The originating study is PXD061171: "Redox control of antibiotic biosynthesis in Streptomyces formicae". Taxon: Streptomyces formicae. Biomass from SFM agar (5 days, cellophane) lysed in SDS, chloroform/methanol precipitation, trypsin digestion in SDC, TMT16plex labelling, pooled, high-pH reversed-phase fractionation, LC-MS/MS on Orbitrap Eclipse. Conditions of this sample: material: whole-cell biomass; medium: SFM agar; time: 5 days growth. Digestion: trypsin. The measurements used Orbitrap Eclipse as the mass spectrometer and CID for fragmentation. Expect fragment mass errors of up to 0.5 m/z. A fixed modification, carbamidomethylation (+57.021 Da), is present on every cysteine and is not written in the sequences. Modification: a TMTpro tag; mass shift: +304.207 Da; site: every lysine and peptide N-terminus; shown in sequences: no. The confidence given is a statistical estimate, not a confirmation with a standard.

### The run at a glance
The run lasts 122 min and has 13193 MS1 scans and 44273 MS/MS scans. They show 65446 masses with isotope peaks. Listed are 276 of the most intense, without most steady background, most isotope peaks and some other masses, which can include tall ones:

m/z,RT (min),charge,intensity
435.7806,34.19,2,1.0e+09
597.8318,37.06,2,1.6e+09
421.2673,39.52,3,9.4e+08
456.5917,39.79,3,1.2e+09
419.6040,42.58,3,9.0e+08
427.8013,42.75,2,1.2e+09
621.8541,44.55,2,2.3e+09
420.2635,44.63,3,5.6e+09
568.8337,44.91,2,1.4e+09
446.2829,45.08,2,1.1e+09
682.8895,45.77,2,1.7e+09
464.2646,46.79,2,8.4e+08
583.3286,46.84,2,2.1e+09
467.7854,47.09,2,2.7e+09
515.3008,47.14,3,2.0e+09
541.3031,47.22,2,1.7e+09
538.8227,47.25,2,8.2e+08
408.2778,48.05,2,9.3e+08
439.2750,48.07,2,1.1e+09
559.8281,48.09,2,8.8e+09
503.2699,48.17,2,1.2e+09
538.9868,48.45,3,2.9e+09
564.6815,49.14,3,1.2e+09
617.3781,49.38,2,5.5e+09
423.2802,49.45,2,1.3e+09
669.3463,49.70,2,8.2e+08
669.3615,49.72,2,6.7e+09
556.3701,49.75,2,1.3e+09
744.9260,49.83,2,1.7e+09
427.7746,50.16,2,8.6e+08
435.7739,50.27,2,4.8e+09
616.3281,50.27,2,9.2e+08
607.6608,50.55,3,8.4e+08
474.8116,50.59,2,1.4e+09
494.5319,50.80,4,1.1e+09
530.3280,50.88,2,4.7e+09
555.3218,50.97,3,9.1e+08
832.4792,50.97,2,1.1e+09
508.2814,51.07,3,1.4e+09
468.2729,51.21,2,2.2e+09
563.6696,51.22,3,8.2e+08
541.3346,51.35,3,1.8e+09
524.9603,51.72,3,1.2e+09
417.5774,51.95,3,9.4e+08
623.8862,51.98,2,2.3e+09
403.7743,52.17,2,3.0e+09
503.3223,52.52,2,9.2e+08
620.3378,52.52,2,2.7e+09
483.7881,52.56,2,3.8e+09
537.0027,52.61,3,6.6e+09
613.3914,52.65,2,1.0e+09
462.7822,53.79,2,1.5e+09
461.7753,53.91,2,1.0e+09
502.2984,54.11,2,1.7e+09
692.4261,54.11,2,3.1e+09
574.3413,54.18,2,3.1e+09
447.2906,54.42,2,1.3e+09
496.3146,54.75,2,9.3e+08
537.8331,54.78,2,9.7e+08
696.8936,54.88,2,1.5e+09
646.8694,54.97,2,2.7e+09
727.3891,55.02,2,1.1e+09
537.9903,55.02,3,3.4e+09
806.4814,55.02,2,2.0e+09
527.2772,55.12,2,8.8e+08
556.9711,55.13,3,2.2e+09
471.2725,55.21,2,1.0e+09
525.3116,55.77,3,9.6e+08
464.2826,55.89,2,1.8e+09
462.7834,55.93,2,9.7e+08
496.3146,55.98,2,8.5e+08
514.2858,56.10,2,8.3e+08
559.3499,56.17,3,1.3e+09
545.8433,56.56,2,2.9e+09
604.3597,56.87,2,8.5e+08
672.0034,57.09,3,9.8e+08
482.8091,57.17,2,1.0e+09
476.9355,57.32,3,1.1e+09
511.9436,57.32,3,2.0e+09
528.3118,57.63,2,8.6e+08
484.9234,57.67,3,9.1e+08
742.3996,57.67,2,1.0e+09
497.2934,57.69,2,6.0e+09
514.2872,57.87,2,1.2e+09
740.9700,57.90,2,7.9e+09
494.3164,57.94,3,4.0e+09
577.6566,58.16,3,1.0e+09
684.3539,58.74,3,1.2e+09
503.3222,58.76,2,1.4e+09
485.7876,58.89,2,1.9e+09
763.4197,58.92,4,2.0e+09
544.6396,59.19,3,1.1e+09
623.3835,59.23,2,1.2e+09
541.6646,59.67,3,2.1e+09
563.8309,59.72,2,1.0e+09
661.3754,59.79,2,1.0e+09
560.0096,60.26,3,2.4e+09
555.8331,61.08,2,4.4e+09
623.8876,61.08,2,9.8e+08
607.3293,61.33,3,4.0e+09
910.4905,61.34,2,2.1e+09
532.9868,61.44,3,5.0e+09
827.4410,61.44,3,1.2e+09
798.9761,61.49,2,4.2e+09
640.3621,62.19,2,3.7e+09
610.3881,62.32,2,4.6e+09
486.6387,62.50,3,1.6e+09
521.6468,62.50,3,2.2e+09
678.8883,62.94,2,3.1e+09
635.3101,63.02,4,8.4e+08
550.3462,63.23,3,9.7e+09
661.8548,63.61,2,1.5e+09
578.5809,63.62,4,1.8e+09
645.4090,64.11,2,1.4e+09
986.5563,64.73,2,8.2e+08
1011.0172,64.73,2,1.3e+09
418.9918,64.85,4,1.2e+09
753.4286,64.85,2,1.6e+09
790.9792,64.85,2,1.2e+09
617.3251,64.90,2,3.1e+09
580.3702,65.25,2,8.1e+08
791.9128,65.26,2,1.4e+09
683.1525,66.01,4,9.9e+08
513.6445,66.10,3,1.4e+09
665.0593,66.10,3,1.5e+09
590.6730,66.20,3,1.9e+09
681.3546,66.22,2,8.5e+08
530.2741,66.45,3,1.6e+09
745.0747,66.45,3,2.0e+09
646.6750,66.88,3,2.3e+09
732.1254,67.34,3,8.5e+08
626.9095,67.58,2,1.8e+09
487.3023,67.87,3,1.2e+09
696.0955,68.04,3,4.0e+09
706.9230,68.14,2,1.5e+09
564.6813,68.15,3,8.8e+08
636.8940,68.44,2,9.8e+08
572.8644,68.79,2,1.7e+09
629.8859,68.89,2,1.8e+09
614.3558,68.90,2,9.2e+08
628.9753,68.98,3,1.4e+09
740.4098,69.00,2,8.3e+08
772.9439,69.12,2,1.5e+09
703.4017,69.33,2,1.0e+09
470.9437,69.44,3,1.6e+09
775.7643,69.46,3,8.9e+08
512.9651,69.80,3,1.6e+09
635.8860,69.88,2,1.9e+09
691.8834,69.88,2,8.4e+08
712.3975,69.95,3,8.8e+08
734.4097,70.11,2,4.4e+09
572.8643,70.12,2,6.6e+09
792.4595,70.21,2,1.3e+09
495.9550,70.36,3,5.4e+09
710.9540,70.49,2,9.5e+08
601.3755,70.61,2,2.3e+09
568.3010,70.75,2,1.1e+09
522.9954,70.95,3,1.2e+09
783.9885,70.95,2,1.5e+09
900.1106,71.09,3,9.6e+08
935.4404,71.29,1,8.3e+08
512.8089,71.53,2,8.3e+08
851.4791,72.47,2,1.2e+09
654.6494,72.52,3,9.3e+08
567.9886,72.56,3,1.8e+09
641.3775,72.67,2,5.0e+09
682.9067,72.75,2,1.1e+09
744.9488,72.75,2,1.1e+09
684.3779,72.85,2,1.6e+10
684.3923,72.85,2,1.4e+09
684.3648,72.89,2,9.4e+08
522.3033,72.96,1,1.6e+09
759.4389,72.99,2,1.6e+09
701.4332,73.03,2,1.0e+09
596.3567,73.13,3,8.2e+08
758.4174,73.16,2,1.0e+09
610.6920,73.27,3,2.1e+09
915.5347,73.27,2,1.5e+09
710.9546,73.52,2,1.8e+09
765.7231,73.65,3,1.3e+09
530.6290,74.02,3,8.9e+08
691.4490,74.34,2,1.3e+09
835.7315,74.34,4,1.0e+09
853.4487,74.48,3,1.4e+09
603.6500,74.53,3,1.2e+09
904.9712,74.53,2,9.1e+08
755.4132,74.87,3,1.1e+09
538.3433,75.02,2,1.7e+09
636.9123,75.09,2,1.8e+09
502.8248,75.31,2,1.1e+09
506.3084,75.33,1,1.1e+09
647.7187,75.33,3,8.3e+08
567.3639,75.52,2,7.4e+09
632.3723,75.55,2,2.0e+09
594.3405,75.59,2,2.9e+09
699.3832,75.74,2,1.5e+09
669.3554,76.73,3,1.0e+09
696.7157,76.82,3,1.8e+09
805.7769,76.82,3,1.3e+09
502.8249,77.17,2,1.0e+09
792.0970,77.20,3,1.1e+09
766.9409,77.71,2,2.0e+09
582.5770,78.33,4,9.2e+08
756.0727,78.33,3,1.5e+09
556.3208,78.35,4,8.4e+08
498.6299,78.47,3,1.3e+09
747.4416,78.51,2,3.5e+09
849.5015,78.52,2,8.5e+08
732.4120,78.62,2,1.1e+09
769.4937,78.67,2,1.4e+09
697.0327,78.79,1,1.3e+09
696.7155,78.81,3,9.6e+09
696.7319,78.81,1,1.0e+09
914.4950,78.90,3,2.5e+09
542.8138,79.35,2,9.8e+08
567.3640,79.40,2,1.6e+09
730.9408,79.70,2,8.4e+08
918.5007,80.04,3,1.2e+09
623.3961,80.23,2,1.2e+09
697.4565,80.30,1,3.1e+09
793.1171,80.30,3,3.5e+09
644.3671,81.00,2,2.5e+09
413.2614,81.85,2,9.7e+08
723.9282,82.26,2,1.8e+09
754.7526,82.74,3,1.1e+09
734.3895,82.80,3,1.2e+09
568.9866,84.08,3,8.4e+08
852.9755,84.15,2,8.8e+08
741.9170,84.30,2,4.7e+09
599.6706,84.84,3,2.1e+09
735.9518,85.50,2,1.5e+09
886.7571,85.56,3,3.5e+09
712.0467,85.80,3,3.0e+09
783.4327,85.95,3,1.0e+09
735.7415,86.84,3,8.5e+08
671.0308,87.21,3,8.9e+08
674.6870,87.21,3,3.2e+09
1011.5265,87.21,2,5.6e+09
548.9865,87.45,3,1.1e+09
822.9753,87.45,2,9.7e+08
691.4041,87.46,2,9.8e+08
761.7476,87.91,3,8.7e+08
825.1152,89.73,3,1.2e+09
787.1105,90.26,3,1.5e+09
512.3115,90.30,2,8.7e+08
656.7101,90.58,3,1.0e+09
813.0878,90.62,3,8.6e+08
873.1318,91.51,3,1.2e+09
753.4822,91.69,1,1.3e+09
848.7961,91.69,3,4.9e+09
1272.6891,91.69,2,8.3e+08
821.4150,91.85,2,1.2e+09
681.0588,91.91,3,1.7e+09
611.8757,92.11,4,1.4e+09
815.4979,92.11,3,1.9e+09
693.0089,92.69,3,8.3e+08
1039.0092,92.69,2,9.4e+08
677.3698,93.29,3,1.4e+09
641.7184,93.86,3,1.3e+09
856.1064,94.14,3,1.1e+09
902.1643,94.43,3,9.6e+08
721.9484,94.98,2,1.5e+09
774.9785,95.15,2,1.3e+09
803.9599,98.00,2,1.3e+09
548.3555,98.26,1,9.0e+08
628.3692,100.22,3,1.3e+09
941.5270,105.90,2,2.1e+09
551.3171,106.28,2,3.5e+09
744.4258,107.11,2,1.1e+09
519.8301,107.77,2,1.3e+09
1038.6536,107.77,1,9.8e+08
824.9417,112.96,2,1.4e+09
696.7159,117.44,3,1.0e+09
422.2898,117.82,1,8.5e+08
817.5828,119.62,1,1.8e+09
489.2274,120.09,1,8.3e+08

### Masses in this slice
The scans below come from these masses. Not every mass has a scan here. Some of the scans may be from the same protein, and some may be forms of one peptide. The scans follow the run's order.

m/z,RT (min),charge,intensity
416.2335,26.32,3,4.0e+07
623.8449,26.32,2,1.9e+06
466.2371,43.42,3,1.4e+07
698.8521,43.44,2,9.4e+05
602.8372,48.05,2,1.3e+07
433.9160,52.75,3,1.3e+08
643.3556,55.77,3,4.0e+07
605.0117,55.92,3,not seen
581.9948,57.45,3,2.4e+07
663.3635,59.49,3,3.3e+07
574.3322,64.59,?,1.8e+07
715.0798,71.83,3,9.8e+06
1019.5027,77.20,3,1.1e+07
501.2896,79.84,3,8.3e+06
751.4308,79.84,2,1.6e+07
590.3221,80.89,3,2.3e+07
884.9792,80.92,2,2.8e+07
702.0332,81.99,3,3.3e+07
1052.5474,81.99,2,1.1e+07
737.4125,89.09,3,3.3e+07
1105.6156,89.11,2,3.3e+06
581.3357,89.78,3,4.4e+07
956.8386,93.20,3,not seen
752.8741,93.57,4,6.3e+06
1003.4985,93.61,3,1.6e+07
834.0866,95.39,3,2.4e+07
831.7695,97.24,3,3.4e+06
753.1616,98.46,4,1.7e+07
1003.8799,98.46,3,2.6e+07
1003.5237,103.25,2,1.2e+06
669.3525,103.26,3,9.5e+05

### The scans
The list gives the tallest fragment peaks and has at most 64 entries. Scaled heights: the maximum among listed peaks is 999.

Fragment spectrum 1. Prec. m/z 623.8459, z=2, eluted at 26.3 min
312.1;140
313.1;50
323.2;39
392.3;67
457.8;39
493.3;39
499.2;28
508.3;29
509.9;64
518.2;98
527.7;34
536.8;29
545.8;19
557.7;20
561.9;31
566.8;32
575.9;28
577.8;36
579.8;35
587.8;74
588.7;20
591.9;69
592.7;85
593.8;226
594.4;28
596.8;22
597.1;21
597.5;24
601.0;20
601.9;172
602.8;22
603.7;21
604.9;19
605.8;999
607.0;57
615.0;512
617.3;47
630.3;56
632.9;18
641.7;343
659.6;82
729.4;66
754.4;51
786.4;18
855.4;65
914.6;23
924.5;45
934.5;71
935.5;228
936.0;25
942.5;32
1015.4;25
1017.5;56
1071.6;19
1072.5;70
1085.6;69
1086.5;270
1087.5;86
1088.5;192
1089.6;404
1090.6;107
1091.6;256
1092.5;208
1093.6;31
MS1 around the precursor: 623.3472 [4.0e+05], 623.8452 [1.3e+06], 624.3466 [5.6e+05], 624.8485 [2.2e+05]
Leading candidate: STHVGGATGR
Conf.: high
Lower-ranked matches: none
From: Aspartyl/glutamyl-tRNA(Asn/Gln) amidotransferase subunit B (gatB, A0A291QGN3)
Assigned peaks:
392.3	b1
493.3	b2
518.2	y6
615.0	p-H2O 2+
617.3	y7
630.3	b3
729.4	b4
754.4	y8
786.4	b5
855.4	y9
914.6	b7
1015.4	b8
1072.5	b9

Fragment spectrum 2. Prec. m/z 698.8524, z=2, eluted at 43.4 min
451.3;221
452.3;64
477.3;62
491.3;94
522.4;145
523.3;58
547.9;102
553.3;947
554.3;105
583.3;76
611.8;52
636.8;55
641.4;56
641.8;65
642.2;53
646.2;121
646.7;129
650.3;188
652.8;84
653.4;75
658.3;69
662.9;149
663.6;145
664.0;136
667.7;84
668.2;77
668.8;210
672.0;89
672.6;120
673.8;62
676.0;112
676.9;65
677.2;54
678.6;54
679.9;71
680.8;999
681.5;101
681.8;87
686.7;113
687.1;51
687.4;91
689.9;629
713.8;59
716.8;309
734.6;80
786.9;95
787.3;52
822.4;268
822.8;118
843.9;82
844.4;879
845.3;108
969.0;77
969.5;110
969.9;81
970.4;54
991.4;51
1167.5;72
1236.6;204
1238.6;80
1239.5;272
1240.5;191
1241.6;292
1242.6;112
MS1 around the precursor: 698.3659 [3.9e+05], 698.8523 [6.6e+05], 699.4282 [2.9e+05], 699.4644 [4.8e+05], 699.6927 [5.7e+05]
Leading candidate: TCYDHLAGR
Conf.: high
Lower-ranked matches: none
From: Transcriptional regulator, ArsR family (KY5_1567, A0A291Q513)
Assigned peaks:
553.3	y5
554.3	y5 M+1
650.3	y6-H2O
668.2	y6
689.9	p-H2O 2+
844.4	b4
845.3	b4 M+1
991.4	y8

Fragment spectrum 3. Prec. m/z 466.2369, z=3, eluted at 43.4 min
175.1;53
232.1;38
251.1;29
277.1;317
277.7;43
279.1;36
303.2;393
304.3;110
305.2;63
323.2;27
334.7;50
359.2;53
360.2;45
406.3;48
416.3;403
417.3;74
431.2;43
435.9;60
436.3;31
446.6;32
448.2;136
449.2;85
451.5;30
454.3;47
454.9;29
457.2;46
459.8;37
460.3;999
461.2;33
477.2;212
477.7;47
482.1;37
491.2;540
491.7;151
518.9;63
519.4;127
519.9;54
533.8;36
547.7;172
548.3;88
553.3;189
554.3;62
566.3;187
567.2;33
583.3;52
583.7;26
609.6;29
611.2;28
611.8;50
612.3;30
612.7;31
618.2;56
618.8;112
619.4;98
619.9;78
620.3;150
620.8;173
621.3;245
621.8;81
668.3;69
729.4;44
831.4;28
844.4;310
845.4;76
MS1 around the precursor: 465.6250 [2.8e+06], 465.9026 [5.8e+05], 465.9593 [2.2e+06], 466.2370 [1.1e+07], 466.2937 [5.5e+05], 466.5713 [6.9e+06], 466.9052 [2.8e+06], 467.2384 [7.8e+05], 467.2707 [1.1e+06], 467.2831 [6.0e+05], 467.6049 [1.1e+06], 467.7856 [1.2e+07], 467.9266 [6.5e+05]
The same neutral mass as scan 2, in a different charge state and at about the same time. Shared peaks include scan 2's b4, y5 and y6.
Leading candidate: TCYDHLAGR
Conf.: high
Lower-ranked matches: none
From: Transcriptional regulator, ArsR family (KY5_1567, A0A291Q513)
Assigned peaks:
175.1	y1
232.1	y2
277.1	y5 2+
303.2	y3
334.7	y6 2+
406.3	b1
416.3	y4 or y7 2+
460.3	p-H2O 3+
491.2	b5 2+
547.7	b6 2+
553.3	y5
554.3	y5 M+1
566.3	b2
567.2	b2 M+1
583.3	b7 2+
611.8	b8 2+
668.3	y6
729.4	b3
831.4	y7
844.4	b4
845.4	b4 M+1

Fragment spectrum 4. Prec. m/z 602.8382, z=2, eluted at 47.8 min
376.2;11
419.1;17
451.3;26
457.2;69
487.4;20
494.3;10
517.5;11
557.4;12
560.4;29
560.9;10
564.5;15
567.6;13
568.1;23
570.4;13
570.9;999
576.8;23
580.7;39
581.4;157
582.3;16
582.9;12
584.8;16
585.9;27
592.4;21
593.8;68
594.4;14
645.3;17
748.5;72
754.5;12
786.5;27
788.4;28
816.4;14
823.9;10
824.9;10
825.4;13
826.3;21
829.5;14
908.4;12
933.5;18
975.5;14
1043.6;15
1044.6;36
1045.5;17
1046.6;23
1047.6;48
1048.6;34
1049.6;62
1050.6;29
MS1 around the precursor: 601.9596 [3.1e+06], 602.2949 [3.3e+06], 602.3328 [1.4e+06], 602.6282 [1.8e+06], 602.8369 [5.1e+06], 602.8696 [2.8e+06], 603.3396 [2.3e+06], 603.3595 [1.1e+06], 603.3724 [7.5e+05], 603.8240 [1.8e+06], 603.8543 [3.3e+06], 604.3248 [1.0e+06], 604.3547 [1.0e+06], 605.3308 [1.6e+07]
Leading candidate: AALPEM(+15.99)PR
Conf.: fairly high
Lower-ranked matches: none
From: Aspartyl/glutamyl-tRNA(Asn/Gln) amidotransferase subunit B (gatB, A0A291QGN3)
Assigned peaks:
560.4	b3
593.8	p-H2O 2+
786.5	b5

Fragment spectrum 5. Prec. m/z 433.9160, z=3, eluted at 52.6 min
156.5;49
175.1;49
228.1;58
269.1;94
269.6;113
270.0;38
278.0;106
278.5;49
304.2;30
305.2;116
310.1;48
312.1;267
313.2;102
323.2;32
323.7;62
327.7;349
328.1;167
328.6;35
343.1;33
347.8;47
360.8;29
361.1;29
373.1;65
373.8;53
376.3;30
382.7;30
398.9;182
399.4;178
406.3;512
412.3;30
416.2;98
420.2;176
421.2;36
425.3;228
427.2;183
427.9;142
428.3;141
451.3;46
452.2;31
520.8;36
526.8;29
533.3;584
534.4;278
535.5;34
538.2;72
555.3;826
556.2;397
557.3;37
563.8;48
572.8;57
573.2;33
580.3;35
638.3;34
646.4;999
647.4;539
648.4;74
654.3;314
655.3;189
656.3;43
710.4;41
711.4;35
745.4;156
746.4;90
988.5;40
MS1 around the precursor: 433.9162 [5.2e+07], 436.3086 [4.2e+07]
Leading candidate: DLLVQDHR
Conf.: high
Lower-ranked matches: none
From: Isoleucine--tRNA ligase (ileS, A0A291Q6K4)
Assigned peaks:
156.5	y2 2+
175.1	y1
269.1	y4-H2O 2+
278.0	y4 2+
312.1	y2
327.7	y5 2+
420.2	b1
421.2	b1 M+1
427.2	y3
427.9	p-H2O 3+
533.3	b2
534.4	b2 M+1
538.2	y4-NH3
555.3	y4
556.2	y4 M+1
646.4	b3
647.4	b3 M+1
654.3	y5
745.4	b4
746.4	b4 M+1
988.5	b6

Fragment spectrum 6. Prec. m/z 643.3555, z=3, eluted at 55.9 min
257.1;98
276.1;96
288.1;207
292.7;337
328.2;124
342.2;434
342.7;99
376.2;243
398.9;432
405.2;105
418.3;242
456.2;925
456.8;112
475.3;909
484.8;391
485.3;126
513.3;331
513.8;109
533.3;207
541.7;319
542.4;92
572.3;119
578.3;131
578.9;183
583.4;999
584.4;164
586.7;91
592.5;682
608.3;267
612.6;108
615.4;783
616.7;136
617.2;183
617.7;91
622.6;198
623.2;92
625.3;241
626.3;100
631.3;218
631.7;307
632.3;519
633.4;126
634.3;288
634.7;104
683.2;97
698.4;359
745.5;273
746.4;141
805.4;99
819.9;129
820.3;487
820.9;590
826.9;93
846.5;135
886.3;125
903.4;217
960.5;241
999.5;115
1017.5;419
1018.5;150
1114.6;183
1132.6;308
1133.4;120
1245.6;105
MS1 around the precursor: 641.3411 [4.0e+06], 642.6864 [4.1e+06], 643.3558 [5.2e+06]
Leading candidate: HAAVLN(+0.98)GGGTIVQETR
Conf.: high
Lower-ranked matches: none
From: Aspartyl/glutamyl-tRNA(Asn/Gln) amidotransferase subunit B (gatB, A0A291QGN3)
Assigned peaks:
257.1	b2 2+
276.1	y2
292.7	b3 2+
342.2	b4 2+
398.9	b5 2+
405.2	y3
456.2	b6 2+
484.8	b7 2+
485.3	a2
513.3	b2 or b8 2+
533.3	y4
541.7	b9 2+
583.4	b10-H2O 2+
592.5	b10 2+
623.2	y12 2+
632.3	y5
633.4	y5 M+1
698.4	b12 2+
745.5	y6
746.4	y6 M+1
826.9	b14 2+
846.5	y7
903.4	y8
960.5	y9
999.5	y10-H2O
1017.5	y10
1018.5	y10 M+1
1114.6	y11-H2O
1132.6	y11
1133.4	y11 M+1
1245.6	y12

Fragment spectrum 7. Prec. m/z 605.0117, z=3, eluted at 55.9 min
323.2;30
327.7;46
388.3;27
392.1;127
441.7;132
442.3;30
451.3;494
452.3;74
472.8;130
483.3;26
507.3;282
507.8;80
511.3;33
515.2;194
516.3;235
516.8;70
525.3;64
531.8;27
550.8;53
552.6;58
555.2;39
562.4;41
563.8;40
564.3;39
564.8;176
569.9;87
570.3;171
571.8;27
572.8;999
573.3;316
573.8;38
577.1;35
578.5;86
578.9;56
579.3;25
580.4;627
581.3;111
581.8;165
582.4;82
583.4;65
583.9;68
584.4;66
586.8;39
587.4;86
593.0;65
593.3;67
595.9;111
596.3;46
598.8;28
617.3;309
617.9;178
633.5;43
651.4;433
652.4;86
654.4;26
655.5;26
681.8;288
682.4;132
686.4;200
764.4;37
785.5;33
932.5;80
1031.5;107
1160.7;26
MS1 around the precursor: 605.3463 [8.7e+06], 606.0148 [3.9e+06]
Leading candidate: AAPDTTTSLAEK
Conf.: fairly high
Lower-ranked matches: none
From: Cell envelope-associated transcriptional attenuator LytR-CpsA-Psr (KY5_3209, A0A291Q9Q4)
Assigned peaks:
451.3	y1
452.3	y1 M+1
472.8	b7-H2O 2+
516.3	a3 or b8-H2O 2+
525.3	b8 2+
562.4	y2-H2O
572.8	b9-H2O 2+
580.4	y2
581.3	y2 M+1
581.8	b9 2+
617.3	b10 2+
633.5	y3-H2O
651.4	y3
652.4	y3 M+1
681.8	b11 2+
764.4	y4
1031.5	b8-H2O

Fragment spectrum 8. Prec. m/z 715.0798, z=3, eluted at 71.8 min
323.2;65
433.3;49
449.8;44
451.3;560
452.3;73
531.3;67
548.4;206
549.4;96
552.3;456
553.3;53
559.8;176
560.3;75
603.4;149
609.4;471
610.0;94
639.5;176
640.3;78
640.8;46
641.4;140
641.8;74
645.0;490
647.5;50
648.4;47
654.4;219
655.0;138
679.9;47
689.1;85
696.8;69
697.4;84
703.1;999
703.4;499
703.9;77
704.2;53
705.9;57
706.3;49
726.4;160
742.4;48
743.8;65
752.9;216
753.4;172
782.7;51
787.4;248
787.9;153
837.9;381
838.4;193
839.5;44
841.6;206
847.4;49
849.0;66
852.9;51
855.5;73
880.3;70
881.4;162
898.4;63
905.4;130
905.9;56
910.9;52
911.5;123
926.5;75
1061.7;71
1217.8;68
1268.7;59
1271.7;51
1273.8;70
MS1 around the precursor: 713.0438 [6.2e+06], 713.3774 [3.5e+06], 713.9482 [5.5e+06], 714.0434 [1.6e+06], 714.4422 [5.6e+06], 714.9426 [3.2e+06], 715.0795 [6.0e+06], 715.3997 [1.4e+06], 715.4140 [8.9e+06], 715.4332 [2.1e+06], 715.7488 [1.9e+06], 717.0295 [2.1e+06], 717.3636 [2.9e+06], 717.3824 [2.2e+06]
Leading candidate: QPVLVGYGVAESSTK
Conf.: high
Lower-ranked matches: none
From: Dihydrolipoamide acetyltransferase component of pyruvate dehydrogenase complex (J4032_00505, A0ABY3WCD5)
Assigned peaks:
451.3	y1
452.3	y1 M+1
531.3	b7 2+
552.3	y2
553.3	y2 M+1
559.8	b8 2+
609.4	b9 2+
639.5	y3
640.3	y3 M+1
645.0	b10 2+
726.4	y4
742.4	b4
752.9	b12 2+
787.4	b13-H2O 2+
837.9	b14-H2O 2+
841.6	b5
855.5	y5
898.4	b6
926.5	y6
1061.7	b7
1217.8	b9

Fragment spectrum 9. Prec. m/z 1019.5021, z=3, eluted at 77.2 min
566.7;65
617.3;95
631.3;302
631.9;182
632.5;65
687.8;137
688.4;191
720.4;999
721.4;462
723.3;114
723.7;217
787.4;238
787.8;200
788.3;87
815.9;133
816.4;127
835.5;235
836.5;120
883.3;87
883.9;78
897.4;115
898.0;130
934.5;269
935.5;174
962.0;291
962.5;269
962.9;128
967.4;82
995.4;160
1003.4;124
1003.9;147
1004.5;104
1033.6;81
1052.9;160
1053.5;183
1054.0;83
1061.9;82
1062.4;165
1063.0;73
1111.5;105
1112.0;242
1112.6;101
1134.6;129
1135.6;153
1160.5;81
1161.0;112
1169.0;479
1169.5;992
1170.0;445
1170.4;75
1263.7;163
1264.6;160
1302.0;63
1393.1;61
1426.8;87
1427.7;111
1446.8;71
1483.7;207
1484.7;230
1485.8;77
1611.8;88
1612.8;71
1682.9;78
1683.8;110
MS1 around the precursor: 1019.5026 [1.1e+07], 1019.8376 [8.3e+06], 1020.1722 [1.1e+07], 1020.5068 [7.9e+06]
Leading candidate: CGTGLSDHELAQGYETVVDPSVYVR
Conf.: high
Lower-ranked matches: none
From: Isoleucine--tRNA ligase (ileS, A0A291Q6K4)
Assigned peaks:
566.7	b8 2+
631.3	b9 2+
687.8	b10 2+
720.4	y6
721.4	y6 M+1
723.3	b11 2+
787.4	b12 2+
815.9	b13 2+
835.5	y7
836.5	y7 M+1
897.4	b14 2+
934.5	y8
935.5	y8 M+1
962.0	b15 2+
967.4	a7
995.4	b7
1003.4	b16-H2O 2+
1033.6	y9
1052.9	b17-H2O 2+
1062.4	b17 2+
1112.0	b18 2+
1134.6	y10
1169.5	b19 2+
1263.7	y11
1264.6	y11 M+1
1426.8	y12
1427.7	b11-H2O
1483.7	y13
1484.7	y13 M+1
1611.8	y14
1682.9	y15

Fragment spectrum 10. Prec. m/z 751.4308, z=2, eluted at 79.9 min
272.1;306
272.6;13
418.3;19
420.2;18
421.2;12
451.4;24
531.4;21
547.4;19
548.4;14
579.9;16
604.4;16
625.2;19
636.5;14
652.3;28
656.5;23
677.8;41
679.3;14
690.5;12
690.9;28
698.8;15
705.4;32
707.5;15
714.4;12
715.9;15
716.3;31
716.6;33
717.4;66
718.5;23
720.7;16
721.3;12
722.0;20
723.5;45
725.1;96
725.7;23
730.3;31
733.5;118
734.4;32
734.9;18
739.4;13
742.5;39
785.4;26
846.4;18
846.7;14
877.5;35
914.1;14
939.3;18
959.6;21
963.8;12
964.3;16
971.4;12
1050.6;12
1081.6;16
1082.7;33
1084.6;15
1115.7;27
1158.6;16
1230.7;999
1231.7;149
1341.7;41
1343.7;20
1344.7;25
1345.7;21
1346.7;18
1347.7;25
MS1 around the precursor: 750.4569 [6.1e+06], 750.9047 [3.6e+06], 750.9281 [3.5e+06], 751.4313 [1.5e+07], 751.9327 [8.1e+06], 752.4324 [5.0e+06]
Leading candidate: LLADELGVDPR
Conf.: high
Lower-ranked matches: none
From: OmpR/PhoB-type domain-containing protein (KY5_3514, A0A291QA76)
Assigned peaks:
272.1	y2
531.4	b2
656.5	y6
717.4	b4
718.5	b4 M+1
742.5	p-H2O 2+
785.4	y7
959.6	b6
1115.7	b8
1230.7	b9
1231.7	b9 M+1

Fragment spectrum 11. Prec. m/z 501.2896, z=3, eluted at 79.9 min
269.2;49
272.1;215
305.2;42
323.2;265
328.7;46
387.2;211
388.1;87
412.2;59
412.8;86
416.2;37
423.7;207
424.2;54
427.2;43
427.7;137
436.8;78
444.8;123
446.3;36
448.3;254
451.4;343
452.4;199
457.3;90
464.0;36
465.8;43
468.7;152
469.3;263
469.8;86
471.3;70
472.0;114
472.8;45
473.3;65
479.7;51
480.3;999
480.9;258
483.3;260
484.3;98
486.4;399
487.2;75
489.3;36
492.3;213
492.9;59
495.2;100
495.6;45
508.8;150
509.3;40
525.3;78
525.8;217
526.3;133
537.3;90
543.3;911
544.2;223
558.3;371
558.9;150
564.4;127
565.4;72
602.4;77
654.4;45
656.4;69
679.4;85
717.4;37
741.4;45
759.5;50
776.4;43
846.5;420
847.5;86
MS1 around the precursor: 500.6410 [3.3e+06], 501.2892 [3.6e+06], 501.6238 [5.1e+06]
Same neutral mass as scan 10, at another charge and at about the same time. Shared peaks include scan 10's b4, y2 and y6.
Leading candidate: LLADELGVDPR
Conf.: high
Lower-ranked matches: none
From: OmpR/PhoB-type domain-containing protein (KY5_3514, A0A291QA76)
Assigned peaks:
272.1	y2
328.7	y6 2+
387.2	y3
423.7	b5 2+
469.3	y4-NH3
480.3	b6 2+
486.4	y9 2+ or y4
508.8	b7 2+
525.3	y5-H2O
543.3	y5
544.2	y5 M+1
558.3	b8 2+
602.4	b3
656.4	y6
717.4	b4
846.5	b5
847.5	b5 M+1

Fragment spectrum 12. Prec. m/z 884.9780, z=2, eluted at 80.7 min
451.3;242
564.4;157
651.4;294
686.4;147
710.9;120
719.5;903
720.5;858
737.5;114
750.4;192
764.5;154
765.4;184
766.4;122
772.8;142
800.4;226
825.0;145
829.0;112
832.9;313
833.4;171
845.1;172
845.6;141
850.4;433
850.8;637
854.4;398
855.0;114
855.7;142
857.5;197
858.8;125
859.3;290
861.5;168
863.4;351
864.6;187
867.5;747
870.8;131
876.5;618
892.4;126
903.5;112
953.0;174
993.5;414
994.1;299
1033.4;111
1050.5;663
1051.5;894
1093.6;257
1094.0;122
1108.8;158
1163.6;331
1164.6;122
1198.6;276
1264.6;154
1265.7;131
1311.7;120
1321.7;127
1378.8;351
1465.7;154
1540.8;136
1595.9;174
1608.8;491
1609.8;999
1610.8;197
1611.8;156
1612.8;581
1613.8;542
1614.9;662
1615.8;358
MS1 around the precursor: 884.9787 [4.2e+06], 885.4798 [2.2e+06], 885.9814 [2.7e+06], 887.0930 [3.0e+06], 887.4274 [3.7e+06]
Leading candidate: SGGTGTLGDFLGGAVR
Conf.: low
Lower-ranked matches: none
From: Long-chain-fatty-acid--CoA ligase (KY5_0297c, A0A291Q1D9), if the peptide is right
Assigned peaks:
719.5	y7
737.5	a6
765.4	b6
1050.5	b9

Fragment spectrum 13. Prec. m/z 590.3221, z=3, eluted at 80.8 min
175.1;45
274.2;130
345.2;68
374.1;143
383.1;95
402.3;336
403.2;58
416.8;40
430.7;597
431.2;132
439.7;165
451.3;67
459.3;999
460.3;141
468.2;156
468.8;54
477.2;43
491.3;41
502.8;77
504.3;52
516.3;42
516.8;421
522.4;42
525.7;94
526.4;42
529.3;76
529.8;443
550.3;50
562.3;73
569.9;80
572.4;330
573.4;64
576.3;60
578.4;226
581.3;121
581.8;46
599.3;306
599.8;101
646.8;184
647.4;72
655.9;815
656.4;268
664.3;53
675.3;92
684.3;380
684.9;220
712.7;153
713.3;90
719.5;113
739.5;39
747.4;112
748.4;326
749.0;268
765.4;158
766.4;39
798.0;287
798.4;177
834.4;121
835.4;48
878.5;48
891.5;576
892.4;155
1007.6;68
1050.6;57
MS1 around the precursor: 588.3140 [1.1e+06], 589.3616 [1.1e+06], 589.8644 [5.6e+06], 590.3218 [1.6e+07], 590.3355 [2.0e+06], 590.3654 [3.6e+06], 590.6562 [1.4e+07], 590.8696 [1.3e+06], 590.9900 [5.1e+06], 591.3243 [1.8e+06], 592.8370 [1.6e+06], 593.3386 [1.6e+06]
Leading candidate: SGGTGTLGDFLGGAVR
Conf.: high
Lower-ranked matches: none
From: Long-chain-fatty-acid--CoA ligase (KY5_0297c, A0A291Q1D9)
Assigned peaks:
175.1	y1
274.2	y2
345.2	y3
402.3	y4
403.2	y4 M+1
431.2	b2-H2O
439.7	b7 2+
459.3	y5
460.3	y5 M+1
468.2	b8 2+
502.8	y10 2+
516.8	b9-H2O 2+
525.7	b9 2+
572.4	y6
573.4	y6 M+1
581.8	y12 2+
599.3	b10 2+
646.8	b11-H2O 2+
655.9	b11 2+
664.3	b5
675.3	b12-H2O 2+
684.3	b12 2+
712.7	b13 2+
719.5	y7
739.5	b14-H2O 2+
747.4	b6-H2O
748.4	b14 2+
765.4	b6
766.4	b6 M+1
798.0	b15 2+
834.4	y8
835.4	y8 M+1
878.5	b7
891.5	y9
892.4	y9 M+1
1050.6	b9

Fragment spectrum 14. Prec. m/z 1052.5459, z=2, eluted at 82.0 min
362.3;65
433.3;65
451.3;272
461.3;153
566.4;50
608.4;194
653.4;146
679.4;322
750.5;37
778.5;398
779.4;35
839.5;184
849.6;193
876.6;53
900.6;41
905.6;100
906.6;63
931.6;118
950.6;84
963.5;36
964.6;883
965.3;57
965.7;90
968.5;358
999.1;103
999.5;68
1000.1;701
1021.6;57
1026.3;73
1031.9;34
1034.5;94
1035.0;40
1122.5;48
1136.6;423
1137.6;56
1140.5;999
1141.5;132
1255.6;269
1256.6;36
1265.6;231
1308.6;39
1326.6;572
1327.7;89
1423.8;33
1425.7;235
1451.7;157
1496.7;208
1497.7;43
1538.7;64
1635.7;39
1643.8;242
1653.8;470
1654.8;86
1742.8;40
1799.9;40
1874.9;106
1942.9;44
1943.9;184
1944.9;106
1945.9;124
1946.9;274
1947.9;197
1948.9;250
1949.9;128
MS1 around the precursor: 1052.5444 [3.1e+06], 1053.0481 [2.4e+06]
Leading candidate: GVFAVADGDEWSDK
Conf.: high
Lower-ranked matches: none
From: Nucleotide pyrophosphatase (KY5_2995c, A0A291Q963)
Assigned peaks:
362.3	b1
451.3	y1
461.3	b2
566.4	y2
608.4	b3
653.4	y3
679.4	b4
750.5	a5
778.5	b5
779.4	b5 M+1
839.5	y4
849.6	b6
950.6	y5-H2O
964.6	b7
968.5	y5
1021.6	b8
1122.5	y7-H2O
1136.6	b9
1137.6	b9 M+1
1140.5	y7
1141.5	y7 M+1
1255.6	y8
1256.6	y8 M+1
1265.6	b10
1308.6	y9-H2O
1326.6	y9
1327.7	y9 M+1
1423.8	a11
1425.7	y10
1451.7	b11
1496.7	y11
1497.7	y11 M+1
1538.7	b12
1635.7	b13-H2O
1643.8	y12
1653.8	b13
1654.8	b13 M+1
1742.8	y13

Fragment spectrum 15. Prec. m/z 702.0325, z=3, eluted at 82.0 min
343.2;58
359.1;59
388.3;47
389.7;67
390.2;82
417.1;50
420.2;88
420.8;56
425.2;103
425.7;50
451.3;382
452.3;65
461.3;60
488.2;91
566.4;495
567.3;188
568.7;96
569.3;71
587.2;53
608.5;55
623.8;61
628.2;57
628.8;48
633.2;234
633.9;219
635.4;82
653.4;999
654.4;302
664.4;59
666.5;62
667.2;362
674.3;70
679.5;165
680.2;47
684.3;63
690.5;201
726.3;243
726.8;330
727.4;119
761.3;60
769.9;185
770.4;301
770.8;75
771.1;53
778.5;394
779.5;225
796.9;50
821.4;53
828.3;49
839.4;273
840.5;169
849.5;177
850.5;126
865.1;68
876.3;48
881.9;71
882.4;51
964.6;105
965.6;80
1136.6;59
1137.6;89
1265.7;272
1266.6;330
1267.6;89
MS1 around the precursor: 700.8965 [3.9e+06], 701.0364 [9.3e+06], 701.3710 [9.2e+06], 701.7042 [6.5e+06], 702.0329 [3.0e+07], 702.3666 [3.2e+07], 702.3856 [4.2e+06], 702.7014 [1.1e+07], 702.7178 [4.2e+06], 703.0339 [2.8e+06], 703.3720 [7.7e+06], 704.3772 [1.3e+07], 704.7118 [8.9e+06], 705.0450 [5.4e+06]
Same neutral mass as scan 14, at another charge and at about the same time. Shared peaks include that scan's b6, b7, b9, b10, y1, y2, y3 and y4.
Leading candidate: GVFAVADGDEWSDK
Conf.: high
Lower-ranked matches: none
From: Nucleotide pyrophosphatase (KY5_2995c, A0A291Q963)
Assigned peaks:
420.2	y4 2+
451.3	y1
452.3	y1 M+1
461.3	b2
566.4	y2
567.3	y2 M+1
568.7	b9 2+
608.5	b3
628.2	y8 2+
633.2	b10 2+
635.4	y3-H2O
653.4	y3
654.4	y3 M+1
679.5	b4
726.8	b11 2+
770.4	b12 2+
778.5	b5
779.5	b5 M+1
839.4	y4
840.5	y4 M+1
849.5	b6
964.6	b7
965.6	b7 M+1
1136.6	b9
1265.7	b10

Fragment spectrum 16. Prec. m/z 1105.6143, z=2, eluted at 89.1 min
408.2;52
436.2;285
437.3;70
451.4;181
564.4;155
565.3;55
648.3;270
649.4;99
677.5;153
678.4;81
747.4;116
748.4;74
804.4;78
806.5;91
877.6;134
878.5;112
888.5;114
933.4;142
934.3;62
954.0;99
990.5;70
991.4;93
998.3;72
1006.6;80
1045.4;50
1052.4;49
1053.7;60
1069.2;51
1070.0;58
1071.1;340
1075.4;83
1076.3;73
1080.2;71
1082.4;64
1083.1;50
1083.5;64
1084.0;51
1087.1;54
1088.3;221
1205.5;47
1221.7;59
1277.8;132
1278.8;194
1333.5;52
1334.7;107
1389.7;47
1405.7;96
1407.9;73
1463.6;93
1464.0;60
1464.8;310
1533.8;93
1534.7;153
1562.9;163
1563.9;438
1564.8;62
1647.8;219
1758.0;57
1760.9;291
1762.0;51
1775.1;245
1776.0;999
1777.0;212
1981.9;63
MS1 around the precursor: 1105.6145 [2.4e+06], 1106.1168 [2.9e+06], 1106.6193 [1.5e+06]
Leading candidate: MPDVGEGLTEAEILK
Conf.: high
Lower-ranked matches: none
From: Dihydrolipoamide acetyltransferase component of pyruvate dehydrogenase complex (J4032_00505, A0ABY3WCD5)
Assigned peaks:
408.2	a1
436.2	b1
437.3	b1 M+1
451.4	y1
564.4	y2
565.3	y2 M+1
648.3	b3
649.4	b3 M+1
677.5	y3
678.4	y3 M+1
747.4	b4
804.4	b5
806.5	y4
877.6	y5
888.5	y14 2+
933.4	b6
934.3	b6 M+1
990.5	b7
1006.6	y6
1277.8	y9
1389.7	y10-NH3
1533.8	b12
1562.9	y12
1758.0	y14-NH3
1775.1	y14

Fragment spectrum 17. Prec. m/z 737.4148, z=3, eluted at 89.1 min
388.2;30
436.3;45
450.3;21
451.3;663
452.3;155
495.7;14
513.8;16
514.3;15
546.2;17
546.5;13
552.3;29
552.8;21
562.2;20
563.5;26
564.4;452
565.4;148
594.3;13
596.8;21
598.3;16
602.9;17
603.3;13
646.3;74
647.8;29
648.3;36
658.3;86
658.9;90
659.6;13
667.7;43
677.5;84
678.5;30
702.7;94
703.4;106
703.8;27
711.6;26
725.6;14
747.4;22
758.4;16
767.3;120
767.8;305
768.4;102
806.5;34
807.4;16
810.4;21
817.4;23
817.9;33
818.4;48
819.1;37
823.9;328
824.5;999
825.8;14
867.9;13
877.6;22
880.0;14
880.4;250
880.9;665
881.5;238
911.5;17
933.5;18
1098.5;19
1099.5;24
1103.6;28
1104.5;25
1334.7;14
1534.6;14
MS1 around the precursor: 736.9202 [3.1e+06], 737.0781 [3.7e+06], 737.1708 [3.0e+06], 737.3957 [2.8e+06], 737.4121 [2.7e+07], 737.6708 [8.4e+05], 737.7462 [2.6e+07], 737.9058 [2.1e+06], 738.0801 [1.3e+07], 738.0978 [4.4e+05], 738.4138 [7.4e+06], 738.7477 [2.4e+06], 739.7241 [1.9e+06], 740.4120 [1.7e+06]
The same neutral mass as scan 16, in a different charge state and at about the same time. The peaks in common include scan 16's b3, b4, b6, y1, y2, y3, y4 and y5.
Leading candidate: MPDVGEGLTEAEILK
Conf.: high
Lower-ranked matches: none
From: Dihydrolipoamide acetyltransferase component of pyruvate dehydrogenase complex (J4032_00505, A0ABY3WCD5)
Assigned peaks:
436.3	b1
451.3	y1
452.3	y1 M+1
552.3	b8 2+
564.4	y2
565.4	y2 M+1
648.3	b3
658.3	b10-H2O 2+
677.5	y3
678.5	y3 M+1
702.7	b11 2+
747.4	b4
767.8	b12 2+
806.5	y4
807.4	y4 M+1
823.9	b13 2+
877.6	y5
880.9	b14 2+
933.5	b6
1103.6	b8
1104.5	b8 M+1

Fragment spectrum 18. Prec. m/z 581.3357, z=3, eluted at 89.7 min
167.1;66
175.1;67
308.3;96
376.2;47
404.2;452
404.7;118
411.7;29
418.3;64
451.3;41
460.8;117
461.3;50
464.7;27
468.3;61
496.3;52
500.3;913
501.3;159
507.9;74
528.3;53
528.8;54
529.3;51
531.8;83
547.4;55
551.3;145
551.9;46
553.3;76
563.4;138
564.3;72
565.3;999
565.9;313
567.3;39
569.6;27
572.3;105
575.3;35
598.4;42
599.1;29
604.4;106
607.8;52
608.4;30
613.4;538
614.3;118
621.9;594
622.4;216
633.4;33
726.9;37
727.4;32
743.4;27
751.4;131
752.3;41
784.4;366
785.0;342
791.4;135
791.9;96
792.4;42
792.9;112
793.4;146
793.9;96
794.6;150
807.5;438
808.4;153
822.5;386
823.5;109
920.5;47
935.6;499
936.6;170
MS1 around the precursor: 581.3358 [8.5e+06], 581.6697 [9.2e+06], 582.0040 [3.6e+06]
Leading candidate: ELLM(+15.99)LALYRSGR
Conf.: low
Lower-ranked matches: none
From: OmpR/PhoB-type domain-containing protein (KY5_3514, A0A291QA76), if the peptide is right
Assigned peaks:
175.1	y1
376.2	y6 2+
411.7	y7 2+
460.8	b5 2+
468.3	y8 2+
496.3	b6 2+
547.4	b2
598.4	y10 2+
751.4	y6
752.3	y6 M+1
784.4	b11 2+
807.5	b4
808.4	b4 M+1
822.5	y7
823.5	y7 M+1
920.5	b5
935.6	y8
936.6	y8 M+1

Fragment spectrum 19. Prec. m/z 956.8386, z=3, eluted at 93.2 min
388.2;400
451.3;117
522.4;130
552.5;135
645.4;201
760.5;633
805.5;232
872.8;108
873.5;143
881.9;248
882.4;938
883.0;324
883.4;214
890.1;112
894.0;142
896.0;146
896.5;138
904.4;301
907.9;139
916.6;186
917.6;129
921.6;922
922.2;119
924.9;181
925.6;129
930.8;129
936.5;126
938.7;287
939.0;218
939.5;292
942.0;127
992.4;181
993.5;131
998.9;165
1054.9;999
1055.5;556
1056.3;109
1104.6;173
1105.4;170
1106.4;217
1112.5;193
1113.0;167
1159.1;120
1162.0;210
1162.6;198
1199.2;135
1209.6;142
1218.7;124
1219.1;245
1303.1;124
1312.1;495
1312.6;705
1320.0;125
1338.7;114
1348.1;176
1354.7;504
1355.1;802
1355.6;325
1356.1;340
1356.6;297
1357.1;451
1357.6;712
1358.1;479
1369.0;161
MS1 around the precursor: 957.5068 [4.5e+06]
Leading candidate: QIVDLGCGTGAGTFALLDRFPEAR
Conf.: fairly high
Lower-ranked matches: none
From: Putative methyltransferase (KY5_7504c, A0A291QLT4)
Assigned peaks:
388.2	y6 2+
645.4	b3
760.5	b4
873.5	b5
890.1	y17 2+
998.9	y19 2+
1054.9	y20 2+
1112.5	y21 2+
1162.0	y22 2+
1199.2	b20 2+
1219.1	y23 2+
1303.1	b22-H2O 2+
1312.6	b22 2+
1338.7	b23-H2O 2+
1348.1	b23 2+

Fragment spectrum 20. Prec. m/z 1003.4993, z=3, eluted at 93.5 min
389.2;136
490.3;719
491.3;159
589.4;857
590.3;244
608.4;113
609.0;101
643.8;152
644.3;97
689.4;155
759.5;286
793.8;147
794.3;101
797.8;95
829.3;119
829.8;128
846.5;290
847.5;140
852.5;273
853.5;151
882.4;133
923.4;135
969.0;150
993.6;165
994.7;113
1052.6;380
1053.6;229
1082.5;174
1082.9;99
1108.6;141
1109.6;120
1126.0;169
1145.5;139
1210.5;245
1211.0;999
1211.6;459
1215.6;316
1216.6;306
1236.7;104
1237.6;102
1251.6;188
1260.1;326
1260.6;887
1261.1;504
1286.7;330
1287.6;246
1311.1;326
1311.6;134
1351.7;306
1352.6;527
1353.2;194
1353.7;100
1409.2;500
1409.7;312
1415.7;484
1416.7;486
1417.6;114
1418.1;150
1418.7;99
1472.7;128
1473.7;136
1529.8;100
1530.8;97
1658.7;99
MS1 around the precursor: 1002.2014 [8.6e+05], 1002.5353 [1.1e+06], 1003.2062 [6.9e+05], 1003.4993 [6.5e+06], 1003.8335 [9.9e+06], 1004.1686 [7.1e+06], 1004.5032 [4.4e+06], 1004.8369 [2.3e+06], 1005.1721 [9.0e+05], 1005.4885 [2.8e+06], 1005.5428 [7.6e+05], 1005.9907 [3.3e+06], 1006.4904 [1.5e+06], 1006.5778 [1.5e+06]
Leading candidate: AAELYAEYAEGGGADQDFSGIVTTLR
Conf.: high
Lower-ranked matches: none
From: 3-hydroxyisobutyrate dehydrogenase (KY5_7617, A0A291QMI1)
Assigned peaks:
389.2	y3
490.3	y4
491.3	y4 M+1
589.4	y5
590.3	y5 M+1
608.4	b8 2+
689.4	b4
759.5	y7
793.8	b13 2+
797.8	y16 2+
829.8	b14 2+
846.5	y8
847.5	y8 M+1
852.5	b5
853.5	b5 M+1
923.4	b6
993.6	y9
994.7	y9 M+1
1052.6	b7
1053.6	b7 M+1
1082.5	b18 2+
1108.6	y10
1109.6	y10 M+1
1126.0	b19 2+
1211.0	b21 2+
1215.6	b8
1236.7	y11
1237.6	y11 M+1
1260.6	b22 2+
1286.7	b9
1287.6	b9 M+1
1351.7	y12
1415.7	b10
1416.7	b10 M+1
1418.1	b25 2+
1472.7	b11
1473.7	b11 M+1
1529.8	b12
1530.8	b12 M+1

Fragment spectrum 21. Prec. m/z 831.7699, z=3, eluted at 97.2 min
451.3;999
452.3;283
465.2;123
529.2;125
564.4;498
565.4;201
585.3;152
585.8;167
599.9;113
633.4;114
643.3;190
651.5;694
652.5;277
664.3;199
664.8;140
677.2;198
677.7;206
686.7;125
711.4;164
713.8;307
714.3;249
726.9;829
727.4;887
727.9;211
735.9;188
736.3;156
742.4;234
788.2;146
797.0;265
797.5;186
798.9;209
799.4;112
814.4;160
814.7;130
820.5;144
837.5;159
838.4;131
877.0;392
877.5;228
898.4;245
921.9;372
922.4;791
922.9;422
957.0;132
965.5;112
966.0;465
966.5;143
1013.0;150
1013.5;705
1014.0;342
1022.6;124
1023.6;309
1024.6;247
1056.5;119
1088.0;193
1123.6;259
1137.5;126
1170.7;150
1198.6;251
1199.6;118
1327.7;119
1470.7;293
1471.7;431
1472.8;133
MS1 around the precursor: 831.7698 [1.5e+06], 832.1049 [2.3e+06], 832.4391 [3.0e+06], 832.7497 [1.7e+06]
Leading candidate: TM(+15.99)NPEYIDSVWWSLK
Conf.: fairly high
Lower-ranked matches: none
From: Isoleucine--tRNA ligase (ileS, A0A291Q6K4)
Assigned peaks:
451.3	y1
452.3	y1 M+1
564.4	y2
565.4	y2 M+1
585.3	b7 2+
633.4	y3-H2O
643.3	b8 2+
651.5	y3
652.5	y3 M+1
726.9	b10-H2O 2+
735.9	b10 2+
837.5	y4
922.4	b12 2+
965.5	b13 2+
1013.0	b14-H2O 2+
1023.6	y5
1024.6	y5 M+1
1056.5	b6
1470.7	b10

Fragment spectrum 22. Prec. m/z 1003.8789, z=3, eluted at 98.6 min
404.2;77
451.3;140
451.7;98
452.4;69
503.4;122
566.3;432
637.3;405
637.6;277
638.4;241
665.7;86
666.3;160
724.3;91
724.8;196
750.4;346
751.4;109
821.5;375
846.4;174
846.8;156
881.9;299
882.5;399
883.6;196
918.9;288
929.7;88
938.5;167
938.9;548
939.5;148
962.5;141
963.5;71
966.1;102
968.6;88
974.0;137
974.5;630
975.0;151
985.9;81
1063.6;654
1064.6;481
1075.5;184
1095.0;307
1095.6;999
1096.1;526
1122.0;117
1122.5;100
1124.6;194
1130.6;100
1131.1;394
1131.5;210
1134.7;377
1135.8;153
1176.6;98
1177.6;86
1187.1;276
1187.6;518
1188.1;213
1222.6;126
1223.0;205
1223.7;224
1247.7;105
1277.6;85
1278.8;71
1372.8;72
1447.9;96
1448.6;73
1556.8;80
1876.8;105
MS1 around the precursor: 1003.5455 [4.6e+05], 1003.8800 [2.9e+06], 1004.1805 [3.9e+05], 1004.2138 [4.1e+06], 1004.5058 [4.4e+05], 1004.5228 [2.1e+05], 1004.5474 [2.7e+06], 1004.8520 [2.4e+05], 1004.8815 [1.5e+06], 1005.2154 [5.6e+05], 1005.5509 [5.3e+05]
Leading candidate: VVSDEGALTTAVDEAIAGNAAIADK
Conf.: high
Lower-ranked matches: none
From: Aspartyl/glutamyl-tRNA(Asn/Gln) amidotransferase subunit B (gatB, A0A291QGN3)
Assigned peaks:
404.2	b1
451.3	y1
503.4	b2
566.3	y2
637.3	y3
724.3	y12 2+ or b12 2+
750.4	y4
751.4	y4 M+1
821.5	y5
846.4	b14 2+
881.9	b15 2+
929.7	b16-H2O 2+
938.9	b16 2+
962.5	b7
963.5	b7 M+1
974.5	b17 2+
1063.6	y8
1064.6	y8 M+1
1075.5	b8
1095.6	b20 2+
1130.6	b21 2+
1134.7	y9
1135.8	y9 M+1
1176.6	b9
1177.6	b9 M+1
1187.6	b22 2+
1223.0	b23 2+
1247.7	y10
1277.6	b10
1447.9	y12 or b12

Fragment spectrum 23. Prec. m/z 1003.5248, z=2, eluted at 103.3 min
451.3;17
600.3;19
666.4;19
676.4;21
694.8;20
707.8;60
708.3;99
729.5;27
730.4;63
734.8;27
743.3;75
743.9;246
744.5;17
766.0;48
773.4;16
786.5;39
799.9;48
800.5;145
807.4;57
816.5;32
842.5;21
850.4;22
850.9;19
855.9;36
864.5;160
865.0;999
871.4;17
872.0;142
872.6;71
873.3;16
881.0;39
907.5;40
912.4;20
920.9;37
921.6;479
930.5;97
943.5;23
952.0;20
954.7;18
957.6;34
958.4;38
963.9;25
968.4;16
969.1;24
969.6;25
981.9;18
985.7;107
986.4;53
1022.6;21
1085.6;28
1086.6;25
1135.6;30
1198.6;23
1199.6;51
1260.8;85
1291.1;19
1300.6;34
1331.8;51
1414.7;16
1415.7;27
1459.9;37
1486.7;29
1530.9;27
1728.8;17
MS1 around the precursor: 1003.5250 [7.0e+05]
Leading candidate: HSEALDQLTDALEIF
Conf.: high
Lower-ranked matches: none
From: OmpR/PhoB-type domain-containing protein (KY5_3514, A0A291QA76)
Assigned peaks:
708.3	b10 2+
729.5	b4
743.9	b11 2+
842.5	b5
864.5	b13 2+
921.6	y8
957.6	b6
1085.6	b7
1086.6	b7 M+1
1198.6	b8
1260.8	y11-NH3
1331.8	y12-NH3
1414.7	b10

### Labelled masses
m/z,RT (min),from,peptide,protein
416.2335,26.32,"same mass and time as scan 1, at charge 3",STHVGGATGR,gatB
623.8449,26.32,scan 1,STHVGGATGR,gatB
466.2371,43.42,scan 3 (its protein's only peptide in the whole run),TCYDHLAGR,"Transcriptional regulator, ArsR family (A0A291Q513) (rests on one peptide)"
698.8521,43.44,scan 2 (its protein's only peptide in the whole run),TCYDHLAGR,"Transcriptional regulator, ArsR family (A0A291Q513) (rests on one peptide)"
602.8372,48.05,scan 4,AALPEM(+15.99)PR,gatB
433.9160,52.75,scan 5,DLLVQDHR,ileS
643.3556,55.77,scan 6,HAAVLN(+0.98)GGGTIVQETR,gatB
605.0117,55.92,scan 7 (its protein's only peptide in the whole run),AAPDTTTSLAEK,Cell envelope-associated transcriptional attenuator LytR-CpsA-Psr (A0A291Q9Q4) (rests on one peptide)
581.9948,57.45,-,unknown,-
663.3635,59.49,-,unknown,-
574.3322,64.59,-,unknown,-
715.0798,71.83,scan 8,QPVLVGYGVAESSTK,Dihydrolipoamide acetyltransferase component of pyruvate dehydrogenase complex (A0ABY3WCD5)
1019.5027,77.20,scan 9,CGTGLSDHELAQGYETVVDPSVYVR,ileS
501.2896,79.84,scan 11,LLADELGVDPR,OmpR/PhoB-type domain-containing protein (A0A291QA76)
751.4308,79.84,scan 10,LLADELGVDPR,OmpR/PhoB-type domain-containing protein (A0A291QA76)
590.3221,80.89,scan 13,SGGTGTLGDFLGGAVR,Long-chain-fatty-acid--CoA ligase (A0A291Q1D9)
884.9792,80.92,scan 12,SGGTGTLGDFLGGAVR (uncertain),"Long-chain-fatty-acid--CoA ligase (A0A291Q1D9), if the peptide is right"
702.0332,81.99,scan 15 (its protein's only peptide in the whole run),GVFAVADGDEWSDK,Nucleotide pyrophosphatase (A0A291Q963) (rests on one peptide)
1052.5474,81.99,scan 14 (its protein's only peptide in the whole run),GVFAVADGDEWSDK,Nucleotide pyrophosphatase (A0A291Q963) (rests on one peptide)
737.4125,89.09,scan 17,MPDVGEGLTEAEILK,Dihydrolipoamide acetyltransferase component of pyruvate dehydrogenase complex (A0ABY3WCD5)
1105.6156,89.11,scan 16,MPDVGEGLTEAEILK,Dihydrolipoamide acetyltransferase component of pyruvate dehydrogenase complex (A0ABY3WCD5)
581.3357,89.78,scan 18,ELLM(+15.99)LALYRSGR (only a guess),"OmpR/PhoB-type domain-containing protein (A0A291QA76), if the peptide is right"
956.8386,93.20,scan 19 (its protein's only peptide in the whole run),QIVDLGCGTGAGTFALLDRFPEAR,Putative methyltransferase (A0A291QLT4) (rests on one peptide)
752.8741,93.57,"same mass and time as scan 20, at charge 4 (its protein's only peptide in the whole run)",AAELYAEYAEGGGADQDFSGIVTTLR,3-hydroxyisobutyrate dehydrogenase (A0A291QMI1) (rests on one peptide)
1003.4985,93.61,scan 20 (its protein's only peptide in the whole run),AAELYAEYAEGGGADQDFSGIVTTLR,3-hydroxyisobutyrate dehydrogenase (A0A291QMI1) (rests on one peptide)
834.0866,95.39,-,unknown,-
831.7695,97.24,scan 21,TM(+15.99)NPEYIDSVWWSLK,ileS
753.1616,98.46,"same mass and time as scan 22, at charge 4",VVSDEGALTTAVDEAIAGNAAIADK,gatB
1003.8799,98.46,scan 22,VVSDEGALTTAVDEAIAGNAAIADK,gatB
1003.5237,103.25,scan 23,HSEALDQLTDALEIF,OmpR/PhoB-type domain-containing protein (A0A291QA76)
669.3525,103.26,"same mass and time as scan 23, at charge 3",HSEALDQLTDALEIF,OmpR/PhoB-type domain-containing protein (A0A291QA76)

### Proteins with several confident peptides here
- Scans 1, 4, 6 and 22: 4 peptides of Aspartyl/glutamyl-tRNA(Asn/Gln) amidotransferase subunit B (gatB, A0A291QGN3). These scans cover residues 145-154, 259-274, 318-325 and 438-462 of its 504 residues.
- Scans 5, 9 and 21: 3 peptides of Isoleucine--tRNA ligase (ileS, A0A291Q6K4). These scans cover residues 152-166, 172-179 and 187-211 of its 1043 residues.
- Scans 8, 16 and 17: 2 peptides of Dihydrolipoamide acetyltransferase component of pyruvate dehydrogenase complex (J4032_00505, A0ABY3WCD5). These scans cover residues 16-30 and 118-132 of its 474 residues.
- Scans 10, 11 and 23: 2 peptides of OmpR/PhoB-type domain-containing protein (KY5_3514, A0A291QA76). These scans cover residues 249-259 and 878-892 of its 992 residues. Scan 18 may belong here too.